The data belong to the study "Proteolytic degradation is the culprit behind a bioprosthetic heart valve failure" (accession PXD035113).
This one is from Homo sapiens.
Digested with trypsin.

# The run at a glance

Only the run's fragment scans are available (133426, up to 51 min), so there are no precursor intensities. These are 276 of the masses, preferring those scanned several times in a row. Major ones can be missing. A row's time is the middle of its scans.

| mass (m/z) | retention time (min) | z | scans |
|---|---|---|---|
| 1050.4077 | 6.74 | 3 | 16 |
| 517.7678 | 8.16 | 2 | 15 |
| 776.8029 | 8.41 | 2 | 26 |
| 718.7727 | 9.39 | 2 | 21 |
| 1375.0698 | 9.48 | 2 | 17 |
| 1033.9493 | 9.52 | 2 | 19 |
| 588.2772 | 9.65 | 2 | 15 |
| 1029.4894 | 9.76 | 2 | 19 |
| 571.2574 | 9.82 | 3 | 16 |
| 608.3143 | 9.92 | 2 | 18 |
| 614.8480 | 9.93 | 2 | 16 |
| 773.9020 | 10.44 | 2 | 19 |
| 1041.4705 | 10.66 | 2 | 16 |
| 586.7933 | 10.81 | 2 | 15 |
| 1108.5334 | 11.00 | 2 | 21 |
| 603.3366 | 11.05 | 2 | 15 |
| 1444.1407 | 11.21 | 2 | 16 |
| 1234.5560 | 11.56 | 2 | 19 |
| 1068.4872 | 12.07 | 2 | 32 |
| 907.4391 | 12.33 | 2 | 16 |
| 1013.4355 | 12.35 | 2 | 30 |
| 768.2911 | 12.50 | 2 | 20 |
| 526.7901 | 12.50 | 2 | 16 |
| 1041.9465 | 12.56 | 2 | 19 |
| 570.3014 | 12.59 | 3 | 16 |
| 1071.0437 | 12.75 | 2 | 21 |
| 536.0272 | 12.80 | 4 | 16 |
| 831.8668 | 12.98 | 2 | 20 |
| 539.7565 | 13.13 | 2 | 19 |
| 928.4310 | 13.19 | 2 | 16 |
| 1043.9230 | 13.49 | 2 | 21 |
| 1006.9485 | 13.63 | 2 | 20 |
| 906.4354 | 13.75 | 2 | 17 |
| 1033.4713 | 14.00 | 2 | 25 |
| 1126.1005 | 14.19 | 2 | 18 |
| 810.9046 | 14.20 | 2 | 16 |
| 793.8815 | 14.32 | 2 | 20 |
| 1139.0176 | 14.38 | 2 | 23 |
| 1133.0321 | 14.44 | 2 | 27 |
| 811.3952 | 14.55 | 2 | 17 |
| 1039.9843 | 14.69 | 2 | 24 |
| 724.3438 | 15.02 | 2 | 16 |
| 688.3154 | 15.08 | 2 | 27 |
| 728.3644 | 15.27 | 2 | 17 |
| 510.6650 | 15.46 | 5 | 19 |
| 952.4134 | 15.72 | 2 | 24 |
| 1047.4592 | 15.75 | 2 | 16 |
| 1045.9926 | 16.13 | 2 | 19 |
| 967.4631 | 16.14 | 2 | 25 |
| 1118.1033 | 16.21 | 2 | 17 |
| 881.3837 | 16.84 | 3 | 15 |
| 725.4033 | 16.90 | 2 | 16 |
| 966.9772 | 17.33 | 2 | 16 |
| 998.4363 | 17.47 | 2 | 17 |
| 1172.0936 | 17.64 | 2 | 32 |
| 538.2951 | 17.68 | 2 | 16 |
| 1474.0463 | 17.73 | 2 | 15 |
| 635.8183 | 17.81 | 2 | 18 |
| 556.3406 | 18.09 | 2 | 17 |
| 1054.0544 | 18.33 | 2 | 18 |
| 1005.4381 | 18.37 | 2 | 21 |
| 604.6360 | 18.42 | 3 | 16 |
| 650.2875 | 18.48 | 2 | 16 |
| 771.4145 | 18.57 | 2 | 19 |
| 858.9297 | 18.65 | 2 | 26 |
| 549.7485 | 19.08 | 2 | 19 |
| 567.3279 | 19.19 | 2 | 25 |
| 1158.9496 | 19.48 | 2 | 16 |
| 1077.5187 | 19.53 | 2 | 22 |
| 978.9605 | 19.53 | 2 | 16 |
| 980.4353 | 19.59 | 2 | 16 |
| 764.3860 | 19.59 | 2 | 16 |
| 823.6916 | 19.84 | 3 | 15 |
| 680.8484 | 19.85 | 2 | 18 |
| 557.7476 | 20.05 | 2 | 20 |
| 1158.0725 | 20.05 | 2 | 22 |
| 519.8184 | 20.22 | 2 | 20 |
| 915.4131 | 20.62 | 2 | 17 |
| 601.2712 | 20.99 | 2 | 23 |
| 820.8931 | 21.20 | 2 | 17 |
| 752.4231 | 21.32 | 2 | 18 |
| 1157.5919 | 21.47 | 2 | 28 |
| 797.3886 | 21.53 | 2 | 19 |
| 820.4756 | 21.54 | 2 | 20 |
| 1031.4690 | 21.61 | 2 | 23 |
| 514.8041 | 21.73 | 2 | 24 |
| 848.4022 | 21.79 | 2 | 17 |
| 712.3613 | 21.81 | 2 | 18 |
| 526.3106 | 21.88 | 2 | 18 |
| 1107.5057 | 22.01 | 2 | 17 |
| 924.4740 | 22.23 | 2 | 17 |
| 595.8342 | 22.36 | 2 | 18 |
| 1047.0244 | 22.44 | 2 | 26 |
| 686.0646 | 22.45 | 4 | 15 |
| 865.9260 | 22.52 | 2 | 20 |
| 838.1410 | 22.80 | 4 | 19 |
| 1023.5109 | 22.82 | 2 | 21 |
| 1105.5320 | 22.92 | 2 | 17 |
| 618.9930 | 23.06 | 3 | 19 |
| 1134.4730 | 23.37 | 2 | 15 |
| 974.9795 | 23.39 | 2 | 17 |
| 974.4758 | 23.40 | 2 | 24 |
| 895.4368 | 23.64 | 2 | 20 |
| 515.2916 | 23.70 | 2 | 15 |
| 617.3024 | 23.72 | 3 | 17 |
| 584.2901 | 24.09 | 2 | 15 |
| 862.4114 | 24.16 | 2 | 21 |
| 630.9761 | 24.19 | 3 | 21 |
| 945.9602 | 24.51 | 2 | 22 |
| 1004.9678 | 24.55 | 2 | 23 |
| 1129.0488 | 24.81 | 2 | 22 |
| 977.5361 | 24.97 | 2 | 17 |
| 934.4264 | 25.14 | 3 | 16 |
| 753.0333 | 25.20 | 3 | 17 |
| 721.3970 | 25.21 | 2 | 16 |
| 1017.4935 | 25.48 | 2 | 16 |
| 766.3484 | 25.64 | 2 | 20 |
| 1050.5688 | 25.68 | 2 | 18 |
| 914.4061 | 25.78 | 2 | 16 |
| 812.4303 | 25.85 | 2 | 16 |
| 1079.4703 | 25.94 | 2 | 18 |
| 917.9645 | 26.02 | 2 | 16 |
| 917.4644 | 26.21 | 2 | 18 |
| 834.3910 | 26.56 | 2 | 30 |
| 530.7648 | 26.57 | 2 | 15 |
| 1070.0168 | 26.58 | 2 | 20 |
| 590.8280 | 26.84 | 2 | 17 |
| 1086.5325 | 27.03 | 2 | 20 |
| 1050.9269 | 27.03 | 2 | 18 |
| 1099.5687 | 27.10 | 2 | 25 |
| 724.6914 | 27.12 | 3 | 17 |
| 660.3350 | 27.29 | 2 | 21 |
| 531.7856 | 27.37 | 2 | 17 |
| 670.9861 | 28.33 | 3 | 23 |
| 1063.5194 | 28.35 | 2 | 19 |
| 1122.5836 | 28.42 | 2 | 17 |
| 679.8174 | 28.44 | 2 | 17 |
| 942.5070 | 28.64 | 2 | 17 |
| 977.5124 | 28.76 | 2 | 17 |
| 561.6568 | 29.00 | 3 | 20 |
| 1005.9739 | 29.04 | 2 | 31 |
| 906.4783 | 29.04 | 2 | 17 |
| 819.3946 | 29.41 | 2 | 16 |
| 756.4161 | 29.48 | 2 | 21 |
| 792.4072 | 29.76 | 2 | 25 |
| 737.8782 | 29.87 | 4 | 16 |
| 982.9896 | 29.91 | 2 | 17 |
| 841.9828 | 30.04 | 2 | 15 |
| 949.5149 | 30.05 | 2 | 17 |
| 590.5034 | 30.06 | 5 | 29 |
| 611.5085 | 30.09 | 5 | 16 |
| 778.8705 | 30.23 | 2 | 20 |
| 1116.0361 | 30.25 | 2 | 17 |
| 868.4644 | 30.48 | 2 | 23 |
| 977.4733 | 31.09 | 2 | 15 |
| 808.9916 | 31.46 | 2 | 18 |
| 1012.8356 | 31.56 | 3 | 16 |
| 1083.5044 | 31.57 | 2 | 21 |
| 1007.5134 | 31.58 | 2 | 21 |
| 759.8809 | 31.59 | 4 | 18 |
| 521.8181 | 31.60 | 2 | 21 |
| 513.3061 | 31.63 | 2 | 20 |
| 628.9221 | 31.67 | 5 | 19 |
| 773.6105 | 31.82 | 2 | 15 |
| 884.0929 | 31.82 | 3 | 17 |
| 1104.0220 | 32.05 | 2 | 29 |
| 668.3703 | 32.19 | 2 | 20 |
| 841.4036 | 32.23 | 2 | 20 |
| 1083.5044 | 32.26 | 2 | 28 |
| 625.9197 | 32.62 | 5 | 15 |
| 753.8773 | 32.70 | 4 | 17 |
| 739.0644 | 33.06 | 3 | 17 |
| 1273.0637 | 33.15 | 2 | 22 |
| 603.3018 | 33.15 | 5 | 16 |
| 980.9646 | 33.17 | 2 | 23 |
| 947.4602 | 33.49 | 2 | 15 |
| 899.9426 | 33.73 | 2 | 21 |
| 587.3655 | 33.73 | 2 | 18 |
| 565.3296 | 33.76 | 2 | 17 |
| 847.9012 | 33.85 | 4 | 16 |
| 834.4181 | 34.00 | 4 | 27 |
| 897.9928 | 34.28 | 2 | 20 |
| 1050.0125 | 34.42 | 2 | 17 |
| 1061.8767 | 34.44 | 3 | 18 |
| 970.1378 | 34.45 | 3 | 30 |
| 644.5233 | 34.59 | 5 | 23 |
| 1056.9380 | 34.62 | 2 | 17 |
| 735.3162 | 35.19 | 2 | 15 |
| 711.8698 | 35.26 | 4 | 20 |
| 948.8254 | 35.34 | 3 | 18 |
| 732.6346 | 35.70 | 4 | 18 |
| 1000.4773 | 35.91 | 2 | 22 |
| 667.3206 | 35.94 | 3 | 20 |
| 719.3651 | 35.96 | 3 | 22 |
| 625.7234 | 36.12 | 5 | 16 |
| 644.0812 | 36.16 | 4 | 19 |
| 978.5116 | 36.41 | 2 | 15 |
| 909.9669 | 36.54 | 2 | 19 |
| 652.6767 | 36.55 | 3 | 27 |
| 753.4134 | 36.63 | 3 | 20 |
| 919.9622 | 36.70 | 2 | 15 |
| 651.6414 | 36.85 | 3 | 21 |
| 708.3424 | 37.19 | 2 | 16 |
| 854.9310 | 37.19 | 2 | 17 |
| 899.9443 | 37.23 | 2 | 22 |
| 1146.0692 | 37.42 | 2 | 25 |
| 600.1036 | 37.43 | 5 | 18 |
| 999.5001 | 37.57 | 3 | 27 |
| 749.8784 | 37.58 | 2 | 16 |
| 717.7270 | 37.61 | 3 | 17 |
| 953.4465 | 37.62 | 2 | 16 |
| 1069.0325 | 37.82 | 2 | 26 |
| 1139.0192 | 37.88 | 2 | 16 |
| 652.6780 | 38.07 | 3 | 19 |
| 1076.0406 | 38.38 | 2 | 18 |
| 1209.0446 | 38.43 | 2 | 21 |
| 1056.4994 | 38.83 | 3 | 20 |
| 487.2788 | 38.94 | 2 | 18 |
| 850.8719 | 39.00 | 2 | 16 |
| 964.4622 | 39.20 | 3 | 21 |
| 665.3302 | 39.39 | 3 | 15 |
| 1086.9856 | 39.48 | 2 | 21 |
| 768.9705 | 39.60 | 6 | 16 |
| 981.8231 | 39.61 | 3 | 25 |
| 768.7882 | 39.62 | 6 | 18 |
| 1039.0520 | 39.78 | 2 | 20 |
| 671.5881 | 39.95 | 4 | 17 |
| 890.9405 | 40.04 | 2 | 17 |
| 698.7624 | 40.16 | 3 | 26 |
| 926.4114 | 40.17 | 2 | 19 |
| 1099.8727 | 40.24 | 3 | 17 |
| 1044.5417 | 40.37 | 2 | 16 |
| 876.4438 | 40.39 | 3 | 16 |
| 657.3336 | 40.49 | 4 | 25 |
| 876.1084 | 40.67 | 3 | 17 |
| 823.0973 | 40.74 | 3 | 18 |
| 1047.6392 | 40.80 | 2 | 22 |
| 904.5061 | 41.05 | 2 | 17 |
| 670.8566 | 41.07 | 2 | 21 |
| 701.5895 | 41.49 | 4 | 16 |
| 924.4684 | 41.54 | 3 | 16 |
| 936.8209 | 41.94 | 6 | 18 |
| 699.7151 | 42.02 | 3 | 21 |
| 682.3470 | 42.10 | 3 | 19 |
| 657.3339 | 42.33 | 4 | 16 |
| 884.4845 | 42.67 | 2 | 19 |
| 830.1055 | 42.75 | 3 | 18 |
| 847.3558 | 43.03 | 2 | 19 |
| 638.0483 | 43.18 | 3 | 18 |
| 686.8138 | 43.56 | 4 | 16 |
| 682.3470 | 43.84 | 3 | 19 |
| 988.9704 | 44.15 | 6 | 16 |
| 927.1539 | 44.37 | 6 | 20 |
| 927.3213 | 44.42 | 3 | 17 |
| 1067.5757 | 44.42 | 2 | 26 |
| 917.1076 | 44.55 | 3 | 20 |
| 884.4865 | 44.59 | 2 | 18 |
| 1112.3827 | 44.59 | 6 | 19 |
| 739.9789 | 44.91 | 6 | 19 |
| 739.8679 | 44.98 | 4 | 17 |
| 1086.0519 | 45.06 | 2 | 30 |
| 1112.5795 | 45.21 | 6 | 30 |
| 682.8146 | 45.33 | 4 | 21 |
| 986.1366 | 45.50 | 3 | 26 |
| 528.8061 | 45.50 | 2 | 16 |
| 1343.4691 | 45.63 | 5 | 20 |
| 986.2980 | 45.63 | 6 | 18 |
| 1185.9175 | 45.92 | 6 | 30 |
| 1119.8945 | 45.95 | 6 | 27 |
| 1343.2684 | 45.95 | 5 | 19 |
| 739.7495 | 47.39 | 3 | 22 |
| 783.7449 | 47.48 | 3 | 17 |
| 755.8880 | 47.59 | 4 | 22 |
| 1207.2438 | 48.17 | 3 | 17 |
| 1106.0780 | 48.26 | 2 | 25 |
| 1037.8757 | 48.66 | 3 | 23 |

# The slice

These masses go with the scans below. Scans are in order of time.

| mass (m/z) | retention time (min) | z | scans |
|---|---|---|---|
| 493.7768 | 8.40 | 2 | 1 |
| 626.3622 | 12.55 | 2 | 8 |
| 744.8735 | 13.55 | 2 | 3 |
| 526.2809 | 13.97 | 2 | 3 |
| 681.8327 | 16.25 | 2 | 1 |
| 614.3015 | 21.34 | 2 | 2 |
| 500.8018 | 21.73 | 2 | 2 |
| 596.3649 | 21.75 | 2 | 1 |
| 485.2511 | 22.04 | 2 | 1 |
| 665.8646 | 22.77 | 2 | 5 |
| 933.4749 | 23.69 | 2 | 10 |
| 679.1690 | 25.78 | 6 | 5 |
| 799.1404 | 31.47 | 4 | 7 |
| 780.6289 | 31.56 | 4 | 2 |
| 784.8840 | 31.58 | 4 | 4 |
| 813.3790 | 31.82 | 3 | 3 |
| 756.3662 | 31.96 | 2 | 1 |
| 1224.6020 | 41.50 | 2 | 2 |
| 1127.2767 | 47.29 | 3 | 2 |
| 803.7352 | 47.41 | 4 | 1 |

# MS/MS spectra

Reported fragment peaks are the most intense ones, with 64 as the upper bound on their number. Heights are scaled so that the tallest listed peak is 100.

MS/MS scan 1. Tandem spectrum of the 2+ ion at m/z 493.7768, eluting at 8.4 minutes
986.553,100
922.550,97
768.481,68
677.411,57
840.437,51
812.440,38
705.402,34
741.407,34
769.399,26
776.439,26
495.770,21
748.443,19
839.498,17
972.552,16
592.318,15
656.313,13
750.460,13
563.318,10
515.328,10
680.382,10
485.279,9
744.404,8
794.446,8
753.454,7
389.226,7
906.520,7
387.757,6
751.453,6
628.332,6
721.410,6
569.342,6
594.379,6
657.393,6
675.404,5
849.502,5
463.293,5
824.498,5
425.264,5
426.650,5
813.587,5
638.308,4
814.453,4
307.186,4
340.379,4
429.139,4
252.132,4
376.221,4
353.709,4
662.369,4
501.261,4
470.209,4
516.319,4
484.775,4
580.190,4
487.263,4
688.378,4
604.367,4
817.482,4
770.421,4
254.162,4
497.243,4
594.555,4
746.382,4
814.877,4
Matched peaks: y5 = 515.328; y7 = 768.481; y8 = 839.498; b6 = 656.313; b7 = 769.399; b8 = 840.437; y7-18 = 750.460; y7-17 = 751.453; y7-17^2 = 376.221; b3-64 = 252.132; b6-64 = 592.318; b6-18 = 638.308; b7-64 = 705.402; b8-64 = 776.439; a7 = 741.407; a8 = 812.440; p-18^2 = 484.775
Interpretation: M[Oxidation]APRPSLAK (confidence 99%)

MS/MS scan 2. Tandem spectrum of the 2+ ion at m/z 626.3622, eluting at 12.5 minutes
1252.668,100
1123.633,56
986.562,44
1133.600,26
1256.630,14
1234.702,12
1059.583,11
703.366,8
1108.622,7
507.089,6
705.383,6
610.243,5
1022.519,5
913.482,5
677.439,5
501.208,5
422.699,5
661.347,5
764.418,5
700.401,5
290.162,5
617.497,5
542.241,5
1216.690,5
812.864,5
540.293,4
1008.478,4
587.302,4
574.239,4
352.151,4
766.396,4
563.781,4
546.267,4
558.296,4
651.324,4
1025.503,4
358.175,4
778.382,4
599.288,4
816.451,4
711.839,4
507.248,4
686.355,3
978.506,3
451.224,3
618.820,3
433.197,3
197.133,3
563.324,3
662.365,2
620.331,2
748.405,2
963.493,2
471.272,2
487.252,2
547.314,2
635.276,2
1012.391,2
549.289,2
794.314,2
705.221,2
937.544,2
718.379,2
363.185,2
Matched peaks: y7 = 703.366; y8 = 816.451; y10 = 986.562; y11 = 1123.633; y7-17 = 686.355; b7-17 = 748.405; b11-18 = 1059.583
Interpretation: KHGLLESAVAAR (confidence 90%)

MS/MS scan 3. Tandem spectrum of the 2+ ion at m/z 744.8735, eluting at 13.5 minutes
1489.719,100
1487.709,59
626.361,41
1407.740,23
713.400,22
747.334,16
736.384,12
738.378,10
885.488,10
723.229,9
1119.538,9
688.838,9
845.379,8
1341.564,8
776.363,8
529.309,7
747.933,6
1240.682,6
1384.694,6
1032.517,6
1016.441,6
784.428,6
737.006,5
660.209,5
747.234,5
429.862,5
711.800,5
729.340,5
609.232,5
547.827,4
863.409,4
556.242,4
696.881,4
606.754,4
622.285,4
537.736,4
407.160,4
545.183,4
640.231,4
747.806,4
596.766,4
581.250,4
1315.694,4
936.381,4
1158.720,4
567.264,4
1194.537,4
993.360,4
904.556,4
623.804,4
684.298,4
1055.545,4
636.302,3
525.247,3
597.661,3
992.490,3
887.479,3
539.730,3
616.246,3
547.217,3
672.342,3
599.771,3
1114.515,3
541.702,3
Matched peaks: y5 = 529.309; y6 = 626.361; y7 = 713.400; y8 = 784.428; y9 = 885.488; y10 = 1032.517; y11 = 1119.538; b8 = 776.363; b9 = 863.409; b12 = 1114.515; y11-64 = 1055.545; b9-18 = 845.379; internal ASM[Oxidation]T = 407.160
Interpretation: LGQASM[Oxidation]TASPPGSLR (confidence 90%)

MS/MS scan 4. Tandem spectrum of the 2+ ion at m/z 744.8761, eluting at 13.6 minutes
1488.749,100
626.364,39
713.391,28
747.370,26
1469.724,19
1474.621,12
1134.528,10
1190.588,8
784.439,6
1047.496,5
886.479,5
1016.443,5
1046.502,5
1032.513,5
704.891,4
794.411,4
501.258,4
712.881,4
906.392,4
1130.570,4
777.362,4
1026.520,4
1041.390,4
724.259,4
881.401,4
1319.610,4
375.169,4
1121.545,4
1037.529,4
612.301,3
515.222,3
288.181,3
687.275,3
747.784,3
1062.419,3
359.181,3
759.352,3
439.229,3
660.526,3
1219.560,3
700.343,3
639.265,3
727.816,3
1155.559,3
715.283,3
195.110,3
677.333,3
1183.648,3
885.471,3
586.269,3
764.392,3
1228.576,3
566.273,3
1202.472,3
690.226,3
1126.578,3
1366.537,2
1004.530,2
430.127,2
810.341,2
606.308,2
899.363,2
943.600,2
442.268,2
Same precursor as scan 3 and at about the same time. Recurring here: scan 3's y6, y7, y8, y9 and y10.
Matched peaks: y6 = 626.364; y7 = 713.391; y8 = 784.439; y9 = 885.471; y10 = 1032.513; y12 = 1190.588; b5-18 = 439.229; b6-18 = 586.269; p-64^2 = 712.881; p = 1488.749
Interpretation: LGQASM[Oxidation]TASPPGSLR (confidence 90%)

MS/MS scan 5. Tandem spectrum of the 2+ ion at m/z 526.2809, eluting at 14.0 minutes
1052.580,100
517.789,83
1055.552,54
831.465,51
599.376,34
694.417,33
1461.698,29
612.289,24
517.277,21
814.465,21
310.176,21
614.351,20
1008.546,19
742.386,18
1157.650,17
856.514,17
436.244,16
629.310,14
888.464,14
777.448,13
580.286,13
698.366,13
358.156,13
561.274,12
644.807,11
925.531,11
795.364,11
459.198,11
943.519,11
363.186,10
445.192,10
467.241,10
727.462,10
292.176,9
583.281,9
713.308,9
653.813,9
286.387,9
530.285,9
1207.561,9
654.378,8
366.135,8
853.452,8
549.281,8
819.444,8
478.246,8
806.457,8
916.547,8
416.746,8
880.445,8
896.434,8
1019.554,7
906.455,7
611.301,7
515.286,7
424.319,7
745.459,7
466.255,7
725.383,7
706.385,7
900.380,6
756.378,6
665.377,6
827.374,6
Matched peaks: y2 = 310.176; y6 = 694.417; y7 = 831.465; b3 = 358.156; b6 = 629.310; b7 = 742.386; y8-17^2 = 436.244; b6-18 = 611.301; p-18^2 = 517.277
Interpretation: YGHSLALYK (confidence 99%)

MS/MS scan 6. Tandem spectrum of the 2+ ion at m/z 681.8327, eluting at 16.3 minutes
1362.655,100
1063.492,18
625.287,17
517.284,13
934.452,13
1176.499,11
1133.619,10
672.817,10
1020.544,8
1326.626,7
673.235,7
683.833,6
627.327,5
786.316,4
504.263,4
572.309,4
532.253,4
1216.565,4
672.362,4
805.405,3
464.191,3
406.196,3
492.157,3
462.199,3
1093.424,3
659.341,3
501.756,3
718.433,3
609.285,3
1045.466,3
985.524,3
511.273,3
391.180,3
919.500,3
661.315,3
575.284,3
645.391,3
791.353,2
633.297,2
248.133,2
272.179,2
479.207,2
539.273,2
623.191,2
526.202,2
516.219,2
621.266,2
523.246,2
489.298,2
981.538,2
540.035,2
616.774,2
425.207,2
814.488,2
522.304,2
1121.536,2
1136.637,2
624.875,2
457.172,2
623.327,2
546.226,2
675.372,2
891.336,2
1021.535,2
Matched peaks: y4 = 517.284; y6 = 805.405; y7 = 934.452; y8 = 1063.492; y8^2 = 532.253; y9^2 = 625.287; b9 = 1216.565; y8-18 = 1045.466; y8-18^2 = 523.246; y9-17^2 = 616.774; a2 = 272.179; p-18^2 = 672.817; p = 1362.655
Interpretation: LWEEC[Carbamidomethyl]KPC[Carbamidomethyl]LK (confidence 99%)

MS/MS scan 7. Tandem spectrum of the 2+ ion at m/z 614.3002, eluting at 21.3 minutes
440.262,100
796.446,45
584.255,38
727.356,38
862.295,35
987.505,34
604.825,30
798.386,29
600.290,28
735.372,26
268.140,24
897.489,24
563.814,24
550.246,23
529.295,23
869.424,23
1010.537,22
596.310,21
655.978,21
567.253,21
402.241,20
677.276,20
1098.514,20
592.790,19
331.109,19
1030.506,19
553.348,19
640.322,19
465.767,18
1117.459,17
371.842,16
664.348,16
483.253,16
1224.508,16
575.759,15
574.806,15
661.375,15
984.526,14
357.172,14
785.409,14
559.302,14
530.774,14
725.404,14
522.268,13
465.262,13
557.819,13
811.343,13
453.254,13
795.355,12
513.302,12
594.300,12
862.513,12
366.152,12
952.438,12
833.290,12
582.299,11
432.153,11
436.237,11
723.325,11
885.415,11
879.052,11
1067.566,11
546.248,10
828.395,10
Matched peaks: y4 = 440.262; y5 = 553.348; y7 = 796.446; y8 = 897.489; y9 = 984.526; y10 = 1067.566; b3 = 331.109; b4 = 432.153
Interpretation: C[Carbamidomethyl]T[Dehydrated]STGWIPAPR (confidence 85%)

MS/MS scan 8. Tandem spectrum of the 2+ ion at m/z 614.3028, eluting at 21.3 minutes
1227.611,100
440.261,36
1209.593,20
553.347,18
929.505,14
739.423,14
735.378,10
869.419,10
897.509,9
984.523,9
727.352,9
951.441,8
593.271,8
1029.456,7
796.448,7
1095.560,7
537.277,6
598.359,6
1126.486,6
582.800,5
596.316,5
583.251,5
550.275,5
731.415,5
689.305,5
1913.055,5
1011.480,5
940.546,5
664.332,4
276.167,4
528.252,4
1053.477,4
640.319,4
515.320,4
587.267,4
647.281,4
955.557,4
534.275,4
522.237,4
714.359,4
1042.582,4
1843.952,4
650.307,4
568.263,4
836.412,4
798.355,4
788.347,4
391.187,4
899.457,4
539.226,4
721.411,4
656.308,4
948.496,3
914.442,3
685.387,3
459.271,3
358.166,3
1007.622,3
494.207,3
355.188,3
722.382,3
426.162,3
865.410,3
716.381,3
Same precursor as scan 7 and at about the same time. Recurring here: scan 7's y4, y5, y7, y8 and y9.
Matched peaks: y4 = 440.261; y5 = 553.347; y6 = 739.423; y7 = 796.448; y8 = 897.509; y9 = 984.523; y10^2 = 534.275; b7 = 788.347; b10 = 1053.477
Interpretation: C[Carbamidomethyl]T[Dehydrated]STGWIPAPR (confidence 75%); or C[Carbamidomethyl]TST[Dehydrated]GWIPAPR (confidence 10%); or C[Carbamidomethyl]TS[Dehydrated]TGWIPAPR (confidence 5%)

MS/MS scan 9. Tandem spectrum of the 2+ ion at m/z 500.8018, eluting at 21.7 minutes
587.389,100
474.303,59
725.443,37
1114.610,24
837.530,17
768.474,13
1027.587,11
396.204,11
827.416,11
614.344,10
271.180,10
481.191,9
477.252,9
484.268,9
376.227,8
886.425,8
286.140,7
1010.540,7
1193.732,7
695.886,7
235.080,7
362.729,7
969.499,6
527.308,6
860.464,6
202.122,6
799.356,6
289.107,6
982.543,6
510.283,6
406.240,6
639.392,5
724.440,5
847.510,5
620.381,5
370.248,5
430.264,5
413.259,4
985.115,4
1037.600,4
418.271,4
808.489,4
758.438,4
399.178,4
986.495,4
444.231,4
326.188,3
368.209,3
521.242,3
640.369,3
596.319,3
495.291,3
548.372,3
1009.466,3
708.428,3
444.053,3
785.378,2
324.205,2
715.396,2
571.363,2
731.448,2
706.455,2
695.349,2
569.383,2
Matched peaks: y4 = 474.303; y5 = 587.389; y6 = 724.440; y6^2 = 362.729; y7 = 837.530; b4 = 527.308; y2-17 = 271.180; y3-17 = 370.248; y5-18 = 569.383; b3-18 = 396.204; b5-18 = 596.319
Interpretation: YLHLSVLR (confidence 98%)

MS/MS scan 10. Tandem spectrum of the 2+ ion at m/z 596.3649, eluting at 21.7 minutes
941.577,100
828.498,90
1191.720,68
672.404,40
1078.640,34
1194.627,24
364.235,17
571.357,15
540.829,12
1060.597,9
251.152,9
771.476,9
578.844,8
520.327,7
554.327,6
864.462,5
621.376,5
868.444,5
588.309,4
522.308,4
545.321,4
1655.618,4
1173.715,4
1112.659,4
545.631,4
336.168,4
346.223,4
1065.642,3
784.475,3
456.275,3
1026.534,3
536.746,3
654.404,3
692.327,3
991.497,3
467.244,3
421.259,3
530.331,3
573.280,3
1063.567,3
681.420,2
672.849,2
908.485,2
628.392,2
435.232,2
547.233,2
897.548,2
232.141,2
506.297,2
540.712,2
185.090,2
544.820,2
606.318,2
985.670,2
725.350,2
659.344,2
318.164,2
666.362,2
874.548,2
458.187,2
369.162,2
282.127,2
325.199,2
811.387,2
Matched peaks: y5 = 571.357; y6 = 672.404; y7 = 771.476; y8 = 828.498; y9 = 941.577; y10 = 1078.640; b2 = 251.152; b3 = 364.235; b4 = 421.259; b5 = 520.327; b6 = 621.376; y5-17 = 554.327; y6-18 = 654.404; b3-18 = 346.223; p = 1191.720
Interpretation: LHLGVTPSVIR (confidence 99%)

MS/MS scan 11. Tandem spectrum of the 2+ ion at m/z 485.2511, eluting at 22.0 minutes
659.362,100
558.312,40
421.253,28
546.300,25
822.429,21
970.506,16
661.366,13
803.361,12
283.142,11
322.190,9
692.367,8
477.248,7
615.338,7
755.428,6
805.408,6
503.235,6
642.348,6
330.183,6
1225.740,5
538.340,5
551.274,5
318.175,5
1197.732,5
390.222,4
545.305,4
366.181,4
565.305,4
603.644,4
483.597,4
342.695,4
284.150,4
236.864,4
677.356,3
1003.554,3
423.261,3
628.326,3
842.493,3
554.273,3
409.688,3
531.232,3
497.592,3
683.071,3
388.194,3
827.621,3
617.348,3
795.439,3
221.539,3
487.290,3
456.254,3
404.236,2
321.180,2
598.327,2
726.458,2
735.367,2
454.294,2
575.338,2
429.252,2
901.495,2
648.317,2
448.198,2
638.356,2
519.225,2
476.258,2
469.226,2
Matched peaks: y2 = 322.190; y3 = 421.253; y4 = 558.312; y5 = 659.362; y5^2 = 330.183; y6 = 822.429; b5 = 648.317; y3-17 = 404.236; y5-17 = 642.348; y5-18^2 = 321.180; y6-17 = 805.408; b4-18 = 531.232; a2 = 283.142
Interpretation: FYTHVFR (confidence 98%)

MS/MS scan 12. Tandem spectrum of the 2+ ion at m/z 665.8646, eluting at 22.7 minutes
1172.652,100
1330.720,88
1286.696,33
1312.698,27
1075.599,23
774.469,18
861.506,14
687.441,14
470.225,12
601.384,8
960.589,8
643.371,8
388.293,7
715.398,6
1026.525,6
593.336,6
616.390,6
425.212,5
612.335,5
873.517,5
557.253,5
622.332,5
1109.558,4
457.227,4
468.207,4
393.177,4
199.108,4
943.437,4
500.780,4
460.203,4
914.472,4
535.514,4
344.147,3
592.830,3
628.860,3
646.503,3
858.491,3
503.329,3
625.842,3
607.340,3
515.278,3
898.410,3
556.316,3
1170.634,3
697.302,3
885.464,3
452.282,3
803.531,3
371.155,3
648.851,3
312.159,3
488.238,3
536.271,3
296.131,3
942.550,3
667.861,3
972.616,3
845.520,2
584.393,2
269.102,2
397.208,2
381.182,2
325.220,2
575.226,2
Matched peaks: y3 = 388.293; y6 = 687.441; y7 = 774.469; y8 = 861.506; y10 = 1075.599; y11 = 1172.652; b4 = 371.155; b5 = 470.225; b6 = 557.253; b10 = 943.437; b11^2 = 536.271; p = 1330.720
Interpretation: GTPDVSSALDKLK (confidence 99%)

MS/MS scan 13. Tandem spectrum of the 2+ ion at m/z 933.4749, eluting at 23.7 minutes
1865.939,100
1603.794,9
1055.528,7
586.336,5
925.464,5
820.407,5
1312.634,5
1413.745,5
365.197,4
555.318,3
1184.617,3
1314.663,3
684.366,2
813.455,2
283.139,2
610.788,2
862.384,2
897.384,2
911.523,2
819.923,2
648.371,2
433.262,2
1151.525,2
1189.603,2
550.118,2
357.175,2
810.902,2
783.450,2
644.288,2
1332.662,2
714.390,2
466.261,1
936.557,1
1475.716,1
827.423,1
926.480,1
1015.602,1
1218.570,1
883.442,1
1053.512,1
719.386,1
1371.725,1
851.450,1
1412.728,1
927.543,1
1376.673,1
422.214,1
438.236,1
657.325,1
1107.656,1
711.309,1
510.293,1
Matched peaks: y9 = 1218.570; y13^2 = 819.923; b3 = 365.197; b4 = 422.214; b6 = 648.371; b8 = 926.480; b9 = 1055.528; b11 = 1312.634; b12 = 1475.716; b13 = 1603.794; y10-18^2 = 657.325; y13-18^2 = 810.902; p = 1865.939
Interpretation: INHGILYDEEKYKPF (confidence 99%)

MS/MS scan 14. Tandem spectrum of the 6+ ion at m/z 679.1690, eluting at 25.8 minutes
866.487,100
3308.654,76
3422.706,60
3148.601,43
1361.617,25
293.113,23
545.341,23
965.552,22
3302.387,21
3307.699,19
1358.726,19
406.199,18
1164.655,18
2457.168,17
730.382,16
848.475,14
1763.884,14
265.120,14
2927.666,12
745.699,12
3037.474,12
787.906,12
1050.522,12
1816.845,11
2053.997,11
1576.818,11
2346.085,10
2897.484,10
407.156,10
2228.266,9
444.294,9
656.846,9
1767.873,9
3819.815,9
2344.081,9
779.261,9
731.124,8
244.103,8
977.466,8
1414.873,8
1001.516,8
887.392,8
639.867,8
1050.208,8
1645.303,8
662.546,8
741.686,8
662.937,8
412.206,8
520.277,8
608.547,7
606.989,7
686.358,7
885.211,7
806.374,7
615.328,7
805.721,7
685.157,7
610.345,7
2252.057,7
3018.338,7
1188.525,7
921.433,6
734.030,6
Matched peaks: y4 = 444.294; y5 = 545.341; y8 = 866.487; y9 = 965.552; y11 = 1164.655; y14^2 = 787.906; y27 = 3148.601; y27^3 = 1050.208; y28 = 3308.654; b3 = 407.156; y8-18 = 848.475; internal YEL = 406.199
Interpretation: DQYELLC[Carbamidomethyl]LDNTRKPVDEYKDC[Carbamidomethyl]HLAQVPSHTVVAR (confidence 90%)

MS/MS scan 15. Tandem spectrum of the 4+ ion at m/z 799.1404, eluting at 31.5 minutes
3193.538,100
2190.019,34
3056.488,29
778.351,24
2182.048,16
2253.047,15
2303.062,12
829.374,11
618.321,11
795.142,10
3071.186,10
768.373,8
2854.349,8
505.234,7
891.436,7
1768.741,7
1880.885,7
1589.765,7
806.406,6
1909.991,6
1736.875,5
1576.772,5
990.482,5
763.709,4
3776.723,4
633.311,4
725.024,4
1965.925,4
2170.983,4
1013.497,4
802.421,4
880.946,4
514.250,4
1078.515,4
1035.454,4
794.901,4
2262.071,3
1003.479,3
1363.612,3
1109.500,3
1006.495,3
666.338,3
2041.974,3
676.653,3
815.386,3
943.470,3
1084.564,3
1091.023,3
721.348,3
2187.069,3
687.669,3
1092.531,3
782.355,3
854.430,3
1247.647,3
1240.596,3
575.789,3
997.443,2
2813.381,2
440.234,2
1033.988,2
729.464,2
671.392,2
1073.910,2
Matched peaks: y4 = 505.234; y5 = 618.321; y6 = 778.351; y7 = 891.436; y16^2 = 1033.988; y17^2 = 1091.023; y24^3 = 990.482; y25 = 3056.488; b7 = 829.374; b9 = 1013.497; b13^2 = 721.348; b16^3 = 633.311; b17^3 = 687.669; b18 = 2190.019; b19 = 2303.062; b19^3 = 768.373; b16-17 = 1880.885; p = 3193.538
Interpretation: HSTIFENLANKADRD[Carbamidomethyl]QYELLC[Carbamidomethyl]LDNTR (confidence 30%); or HSTIFENLANKADRDQYE[Carbamidomethyl]LLC[Carbamidomethyl]LDNTR (confidence 20%); or HSTIFENLANK[Carbamidomethyl]ADRDQYELLC[Carbamidomethyl]LDNTR (confidence 15%); or HSTIFENLANKAD[Carbamidomethyl]RDQYELLC[Carbamidomethyl]LDNTR (confidence 10%)

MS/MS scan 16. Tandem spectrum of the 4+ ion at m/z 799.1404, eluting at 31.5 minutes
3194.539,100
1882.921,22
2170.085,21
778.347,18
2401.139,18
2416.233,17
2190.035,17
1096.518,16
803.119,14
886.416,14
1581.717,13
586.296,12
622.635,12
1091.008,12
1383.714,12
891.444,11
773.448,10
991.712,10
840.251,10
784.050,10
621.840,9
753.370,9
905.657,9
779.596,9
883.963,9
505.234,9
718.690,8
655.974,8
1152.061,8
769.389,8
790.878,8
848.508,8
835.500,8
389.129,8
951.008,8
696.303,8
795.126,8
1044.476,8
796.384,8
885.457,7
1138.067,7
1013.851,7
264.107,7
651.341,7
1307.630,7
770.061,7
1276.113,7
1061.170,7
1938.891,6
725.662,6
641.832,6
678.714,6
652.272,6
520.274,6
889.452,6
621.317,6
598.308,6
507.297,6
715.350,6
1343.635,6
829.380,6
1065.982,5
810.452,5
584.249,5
Matched peaks: y4 = 505.234; y6 = 778.347; y7 = 891.444; y15 = 1938.891; y17^2 = 1091.008; b5 = 586.296; b6 = 715.350; b7 = 829.380; b18 = 2190.035; b19^2 = 1152.061; b20 = 2416.233
Interpretation: HSTIFENLANKADRDQYE[Carbamidomethyl]LLC[Carbamidomethyl]LDNTR (confidence 10%); or HSTIFENLANKAD[Carbamidomethyl]RDQYELLC[Carbamidomethyl]LDNTR (confidence 10%); or HSTIFENLANKADRD[Carbamidomethyl]QYELLC[Carbamidomethyl]LDNTR (confidence 10%); or HSTIFENLANK[Carbamidomethyl]ADRDQYELLC[Carbamidomethyl]LDNTR (confidence 5%)

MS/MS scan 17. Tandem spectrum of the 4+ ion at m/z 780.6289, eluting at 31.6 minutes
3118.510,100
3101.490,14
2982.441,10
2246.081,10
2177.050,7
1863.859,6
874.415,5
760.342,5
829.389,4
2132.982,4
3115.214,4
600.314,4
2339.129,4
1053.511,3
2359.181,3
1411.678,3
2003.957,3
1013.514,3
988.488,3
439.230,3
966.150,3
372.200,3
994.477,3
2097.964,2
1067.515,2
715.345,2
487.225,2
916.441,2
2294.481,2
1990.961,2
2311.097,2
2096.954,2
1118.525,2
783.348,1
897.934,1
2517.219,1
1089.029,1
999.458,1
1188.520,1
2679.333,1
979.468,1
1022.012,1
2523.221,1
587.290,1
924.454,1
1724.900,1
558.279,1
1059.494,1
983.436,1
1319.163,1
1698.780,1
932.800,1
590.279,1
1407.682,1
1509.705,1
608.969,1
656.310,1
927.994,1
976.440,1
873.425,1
Matched peaks: y7 = 874.415; y11 = 1407.682; y25 = 2982.441; b4 = 439.230; b6 = 715.345; b7 = 829.389; b9 = 1013.514; b17 = 2003.957; b18 = 2132.982; b19 = 2246.081; b20 = 2359.181; b23^3 = 916.441; y21-17 = 2517.219; b8-18 = 924.454
Interpretation: HSTIFENLANKADRDQYELLC[Carbamidomethyl]LDN[Ammonia-loss]TR (confidence 15%); or HSTIFENLAN[Ammonia-loss]KADRDQYELLC[Carbamidomethyl]LDNTR (confidence 10%); or HSTIFENLANKADRDQ[Ammonia-loss]YELLC[Carbamidomethyl]LDNTR (confidence 5%)

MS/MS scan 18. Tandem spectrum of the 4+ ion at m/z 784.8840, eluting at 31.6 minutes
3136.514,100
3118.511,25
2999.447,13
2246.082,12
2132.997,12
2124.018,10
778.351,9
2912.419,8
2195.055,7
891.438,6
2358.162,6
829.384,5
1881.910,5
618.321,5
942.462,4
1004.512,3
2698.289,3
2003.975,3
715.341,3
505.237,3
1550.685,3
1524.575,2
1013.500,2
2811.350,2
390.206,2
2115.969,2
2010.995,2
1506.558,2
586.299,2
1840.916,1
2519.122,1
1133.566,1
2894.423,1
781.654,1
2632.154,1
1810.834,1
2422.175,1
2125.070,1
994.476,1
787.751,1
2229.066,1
Matched peaks: y3 = 390.206; y4 = 505.237; y5 = 618.321; y6 = 778.351; y7 = 891.438; y8 = 1004.512; y9 = 1133.566; y14 = 1810.834; y17 = 2124.018; y18 = 2195.055; y20 = 2422.175; y22 = 2698.289; y23 = 2811.350; y24 = 2912.419; y25 = 2999.447; b5 = 586.299; b6 = 715.341; b7 = 829.384; b8 = 942.462; b9 = 1013.500; b16 = 1840.916; b17 = 2003.975; b18 = 2132.997; b19 = 2246.082; y24-18 = 2894.423; b18-17 = 2115.969; b19-17 = 2229.066; p = 3136.514
Interpretation: HSTIFENLANKADRDQYELLC[Carbamidomethyl]LDNTR (confidence 99%)

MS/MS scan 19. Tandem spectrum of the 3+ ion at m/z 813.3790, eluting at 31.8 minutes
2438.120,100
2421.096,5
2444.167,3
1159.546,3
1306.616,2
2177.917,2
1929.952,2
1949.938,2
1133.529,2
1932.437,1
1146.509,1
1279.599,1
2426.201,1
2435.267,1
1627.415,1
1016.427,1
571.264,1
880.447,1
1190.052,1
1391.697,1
Matched peaks: y7 = 880.447; y10 = 1279.599; b10 = 1159.546; b11 = 1306.616; b17^2 = 1016.427; b19^2 = 1146.509; b10-18^2 = 571.264; p = 2438.120
Interpretation: RPEVDVMC[Carbamidomethyl]TAFHDNEETFLK (confidence 90%)

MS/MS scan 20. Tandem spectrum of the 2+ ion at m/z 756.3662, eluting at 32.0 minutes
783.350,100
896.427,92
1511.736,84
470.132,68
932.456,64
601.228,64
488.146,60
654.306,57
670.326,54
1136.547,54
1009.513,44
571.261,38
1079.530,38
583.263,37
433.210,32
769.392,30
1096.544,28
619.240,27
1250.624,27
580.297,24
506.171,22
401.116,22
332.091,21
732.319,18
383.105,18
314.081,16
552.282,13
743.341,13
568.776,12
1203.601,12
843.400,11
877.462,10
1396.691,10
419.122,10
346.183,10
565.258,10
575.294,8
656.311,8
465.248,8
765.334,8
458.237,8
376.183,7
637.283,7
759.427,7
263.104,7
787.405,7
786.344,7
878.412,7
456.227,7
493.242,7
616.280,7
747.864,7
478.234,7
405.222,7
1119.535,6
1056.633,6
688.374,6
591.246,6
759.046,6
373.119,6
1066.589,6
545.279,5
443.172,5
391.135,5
Matched peaks: y3 = 456.227; y4 = 571.261; y5 = 670.326; y6 = 769.392; y7 = 932.456; y8 = 1079.530; y9 = 1136.547; y9^2 = 568.776; y11 = 1396.691; b2 = 263.104; b3 = 376.183; b4 = 433.210; b6 = 743.341; y9-17 = 1119.535; p-17^2 = 747.864; p = 1511.736; internal FLGF = 465.248
Interpretation: DFLGFYVVDSH[Carbamidomethyl]R (confidence 70%)

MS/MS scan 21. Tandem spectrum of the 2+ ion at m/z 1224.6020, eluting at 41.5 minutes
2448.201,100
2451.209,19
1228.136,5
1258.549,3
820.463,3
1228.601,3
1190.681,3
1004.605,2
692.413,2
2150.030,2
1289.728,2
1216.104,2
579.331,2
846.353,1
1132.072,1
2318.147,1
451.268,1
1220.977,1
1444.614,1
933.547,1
Matched peaks: y3 = 451.268; y4 = 579.331; y5 = 692.413; y6 = 820.463; y7 = 933.547; y8 = 1004.605; y9 = 1190.681; y10 = 1289.728; y18 = 2150.030; y19^2 = 1132.072; b12 = 1258.549; b13 = 1444.614; p-17^2 = 1216.104; p = 2448.201
Interpretation: NALEEAGC[Carbamidomethyl]QADVWALQLQLYR (confidence 99%)

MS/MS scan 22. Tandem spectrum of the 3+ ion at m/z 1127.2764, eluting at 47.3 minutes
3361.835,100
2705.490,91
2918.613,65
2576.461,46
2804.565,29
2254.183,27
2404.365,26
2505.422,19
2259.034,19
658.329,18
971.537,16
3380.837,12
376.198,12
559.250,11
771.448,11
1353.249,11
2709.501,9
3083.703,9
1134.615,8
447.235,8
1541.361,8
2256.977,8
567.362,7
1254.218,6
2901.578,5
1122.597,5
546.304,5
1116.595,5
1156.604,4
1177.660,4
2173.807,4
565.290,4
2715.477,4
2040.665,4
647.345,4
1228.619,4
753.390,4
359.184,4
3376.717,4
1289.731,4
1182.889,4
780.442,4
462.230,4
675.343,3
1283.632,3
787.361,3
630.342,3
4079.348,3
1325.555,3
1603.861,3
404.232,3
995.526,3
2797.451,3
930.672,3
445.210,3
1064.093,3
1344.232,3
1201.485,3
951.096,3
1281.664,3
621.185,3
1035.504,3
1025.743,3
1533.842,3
Matched peaks: no assignments
Interpretation: no peptide assigned

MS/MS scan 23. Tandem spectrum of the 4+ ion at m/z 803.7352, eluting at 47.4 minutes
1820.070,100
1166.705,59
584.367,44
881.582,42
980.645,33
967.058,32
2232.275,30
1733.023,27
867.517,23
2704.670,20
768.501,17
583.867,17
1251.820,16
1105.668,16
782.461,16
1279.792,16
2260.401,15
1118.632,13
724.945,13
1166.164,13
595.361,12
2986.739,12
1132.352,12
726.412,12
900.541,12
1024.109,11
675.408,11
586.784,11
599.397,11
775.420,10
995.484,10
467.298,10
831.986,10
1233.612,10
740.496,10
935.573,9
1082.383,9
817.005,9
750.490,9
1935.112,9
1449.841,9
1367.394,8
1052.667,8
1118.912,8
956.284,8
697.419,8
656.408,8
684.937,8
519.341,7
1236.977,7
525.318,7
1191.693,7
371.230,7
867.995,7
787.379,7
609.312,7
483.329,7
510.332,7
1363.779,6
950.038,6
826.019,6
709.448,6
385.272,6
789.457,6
Matched peaks: y5 = 595.361; y8 = 935.573; y10 = 1105.668; y16 = 1733.023; y18^2 = 967.058; y21 = 2232.275; y22^2 = 1166.164; b3 = 371.230; b7 = 768.501; b8 = 881.582; b9 = 980.645; b10^2 = 519.341; b11 = 1166.705; b11^2 = 583.867; b12 = 1279.792; b7-18 = 750.490; b10-18^2 = 510.332; b16-17^2 = 817.005
Interpretation: [Carbamidomethyl]-ILSVKGLLVGEILSAVLSQEGINILTHLPK (confidence 30%)

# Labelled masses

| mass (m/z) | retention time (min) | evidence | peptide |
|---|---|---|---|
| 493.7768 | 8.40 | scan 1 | M[Oxidation]APRPSLAK |
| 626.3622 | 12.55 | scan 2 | KHGLLESAVAAR |
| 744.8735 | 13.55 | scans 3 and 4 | LGQASM[Oxidation]TASPPGSLR |
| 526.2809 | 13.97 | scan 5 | YGHSLALYK |
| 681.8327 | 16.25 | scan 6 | LWEEC[Carbamidomethyl]KPC[Carbamidomethyl]LK |
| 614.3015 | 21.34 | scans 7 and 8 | C[Carbamidomethyl]T[Dehydrated]STGWIPAPR |
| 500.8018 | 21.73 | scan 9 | YLHLSVLR |
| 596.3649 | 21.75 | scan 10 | LHLGVTPSVIR |
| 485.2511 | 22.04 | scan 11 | FYTHVFR |
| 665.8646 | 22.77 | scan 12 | GTPDVSSALDKLK |
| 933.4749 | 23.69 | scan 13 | INHGILYDEEKYKPF |
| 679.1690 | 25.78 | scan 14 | DQYELLC[Carbamidomethyl]LDNTRKPVDEYKDC[Carbamidomethyl]HLAQVPSHTVVAR |
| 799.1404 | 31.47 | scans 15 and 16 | HSTIFENLANKADRD[Carbamidomethyl]QYELLC[Carbamidomethyl]LDNTR (only a guess) |
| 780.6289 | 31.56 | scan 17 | HSTIFENLANKADRDQYELLC[Carbamidomethyl]LDN[Ammonia-loss]TR (only a guess) |
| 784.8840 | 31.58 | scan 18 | HSTIFENLANKADRDQYELLC[Carbamidomethyl]LDNTR |
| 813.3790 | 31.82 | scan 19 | RPEVDVMC[Carbamidomethyl]TAFHDNEETFLK |
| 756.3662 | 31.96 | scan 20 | DFLGFYVVDSH[Carbamidomethyl]R (uncertain) |
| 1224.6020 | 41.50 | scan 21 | NALEEAGC[Carbamidomethyl]QADVWALQLQLYR |
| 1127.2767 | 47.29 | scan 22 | unlabelled |
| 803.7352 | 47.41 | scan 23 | [Carbamidomethyl]-ILSVKGLLVGEILSAVLSQEGINILTHLPK (only a guess) |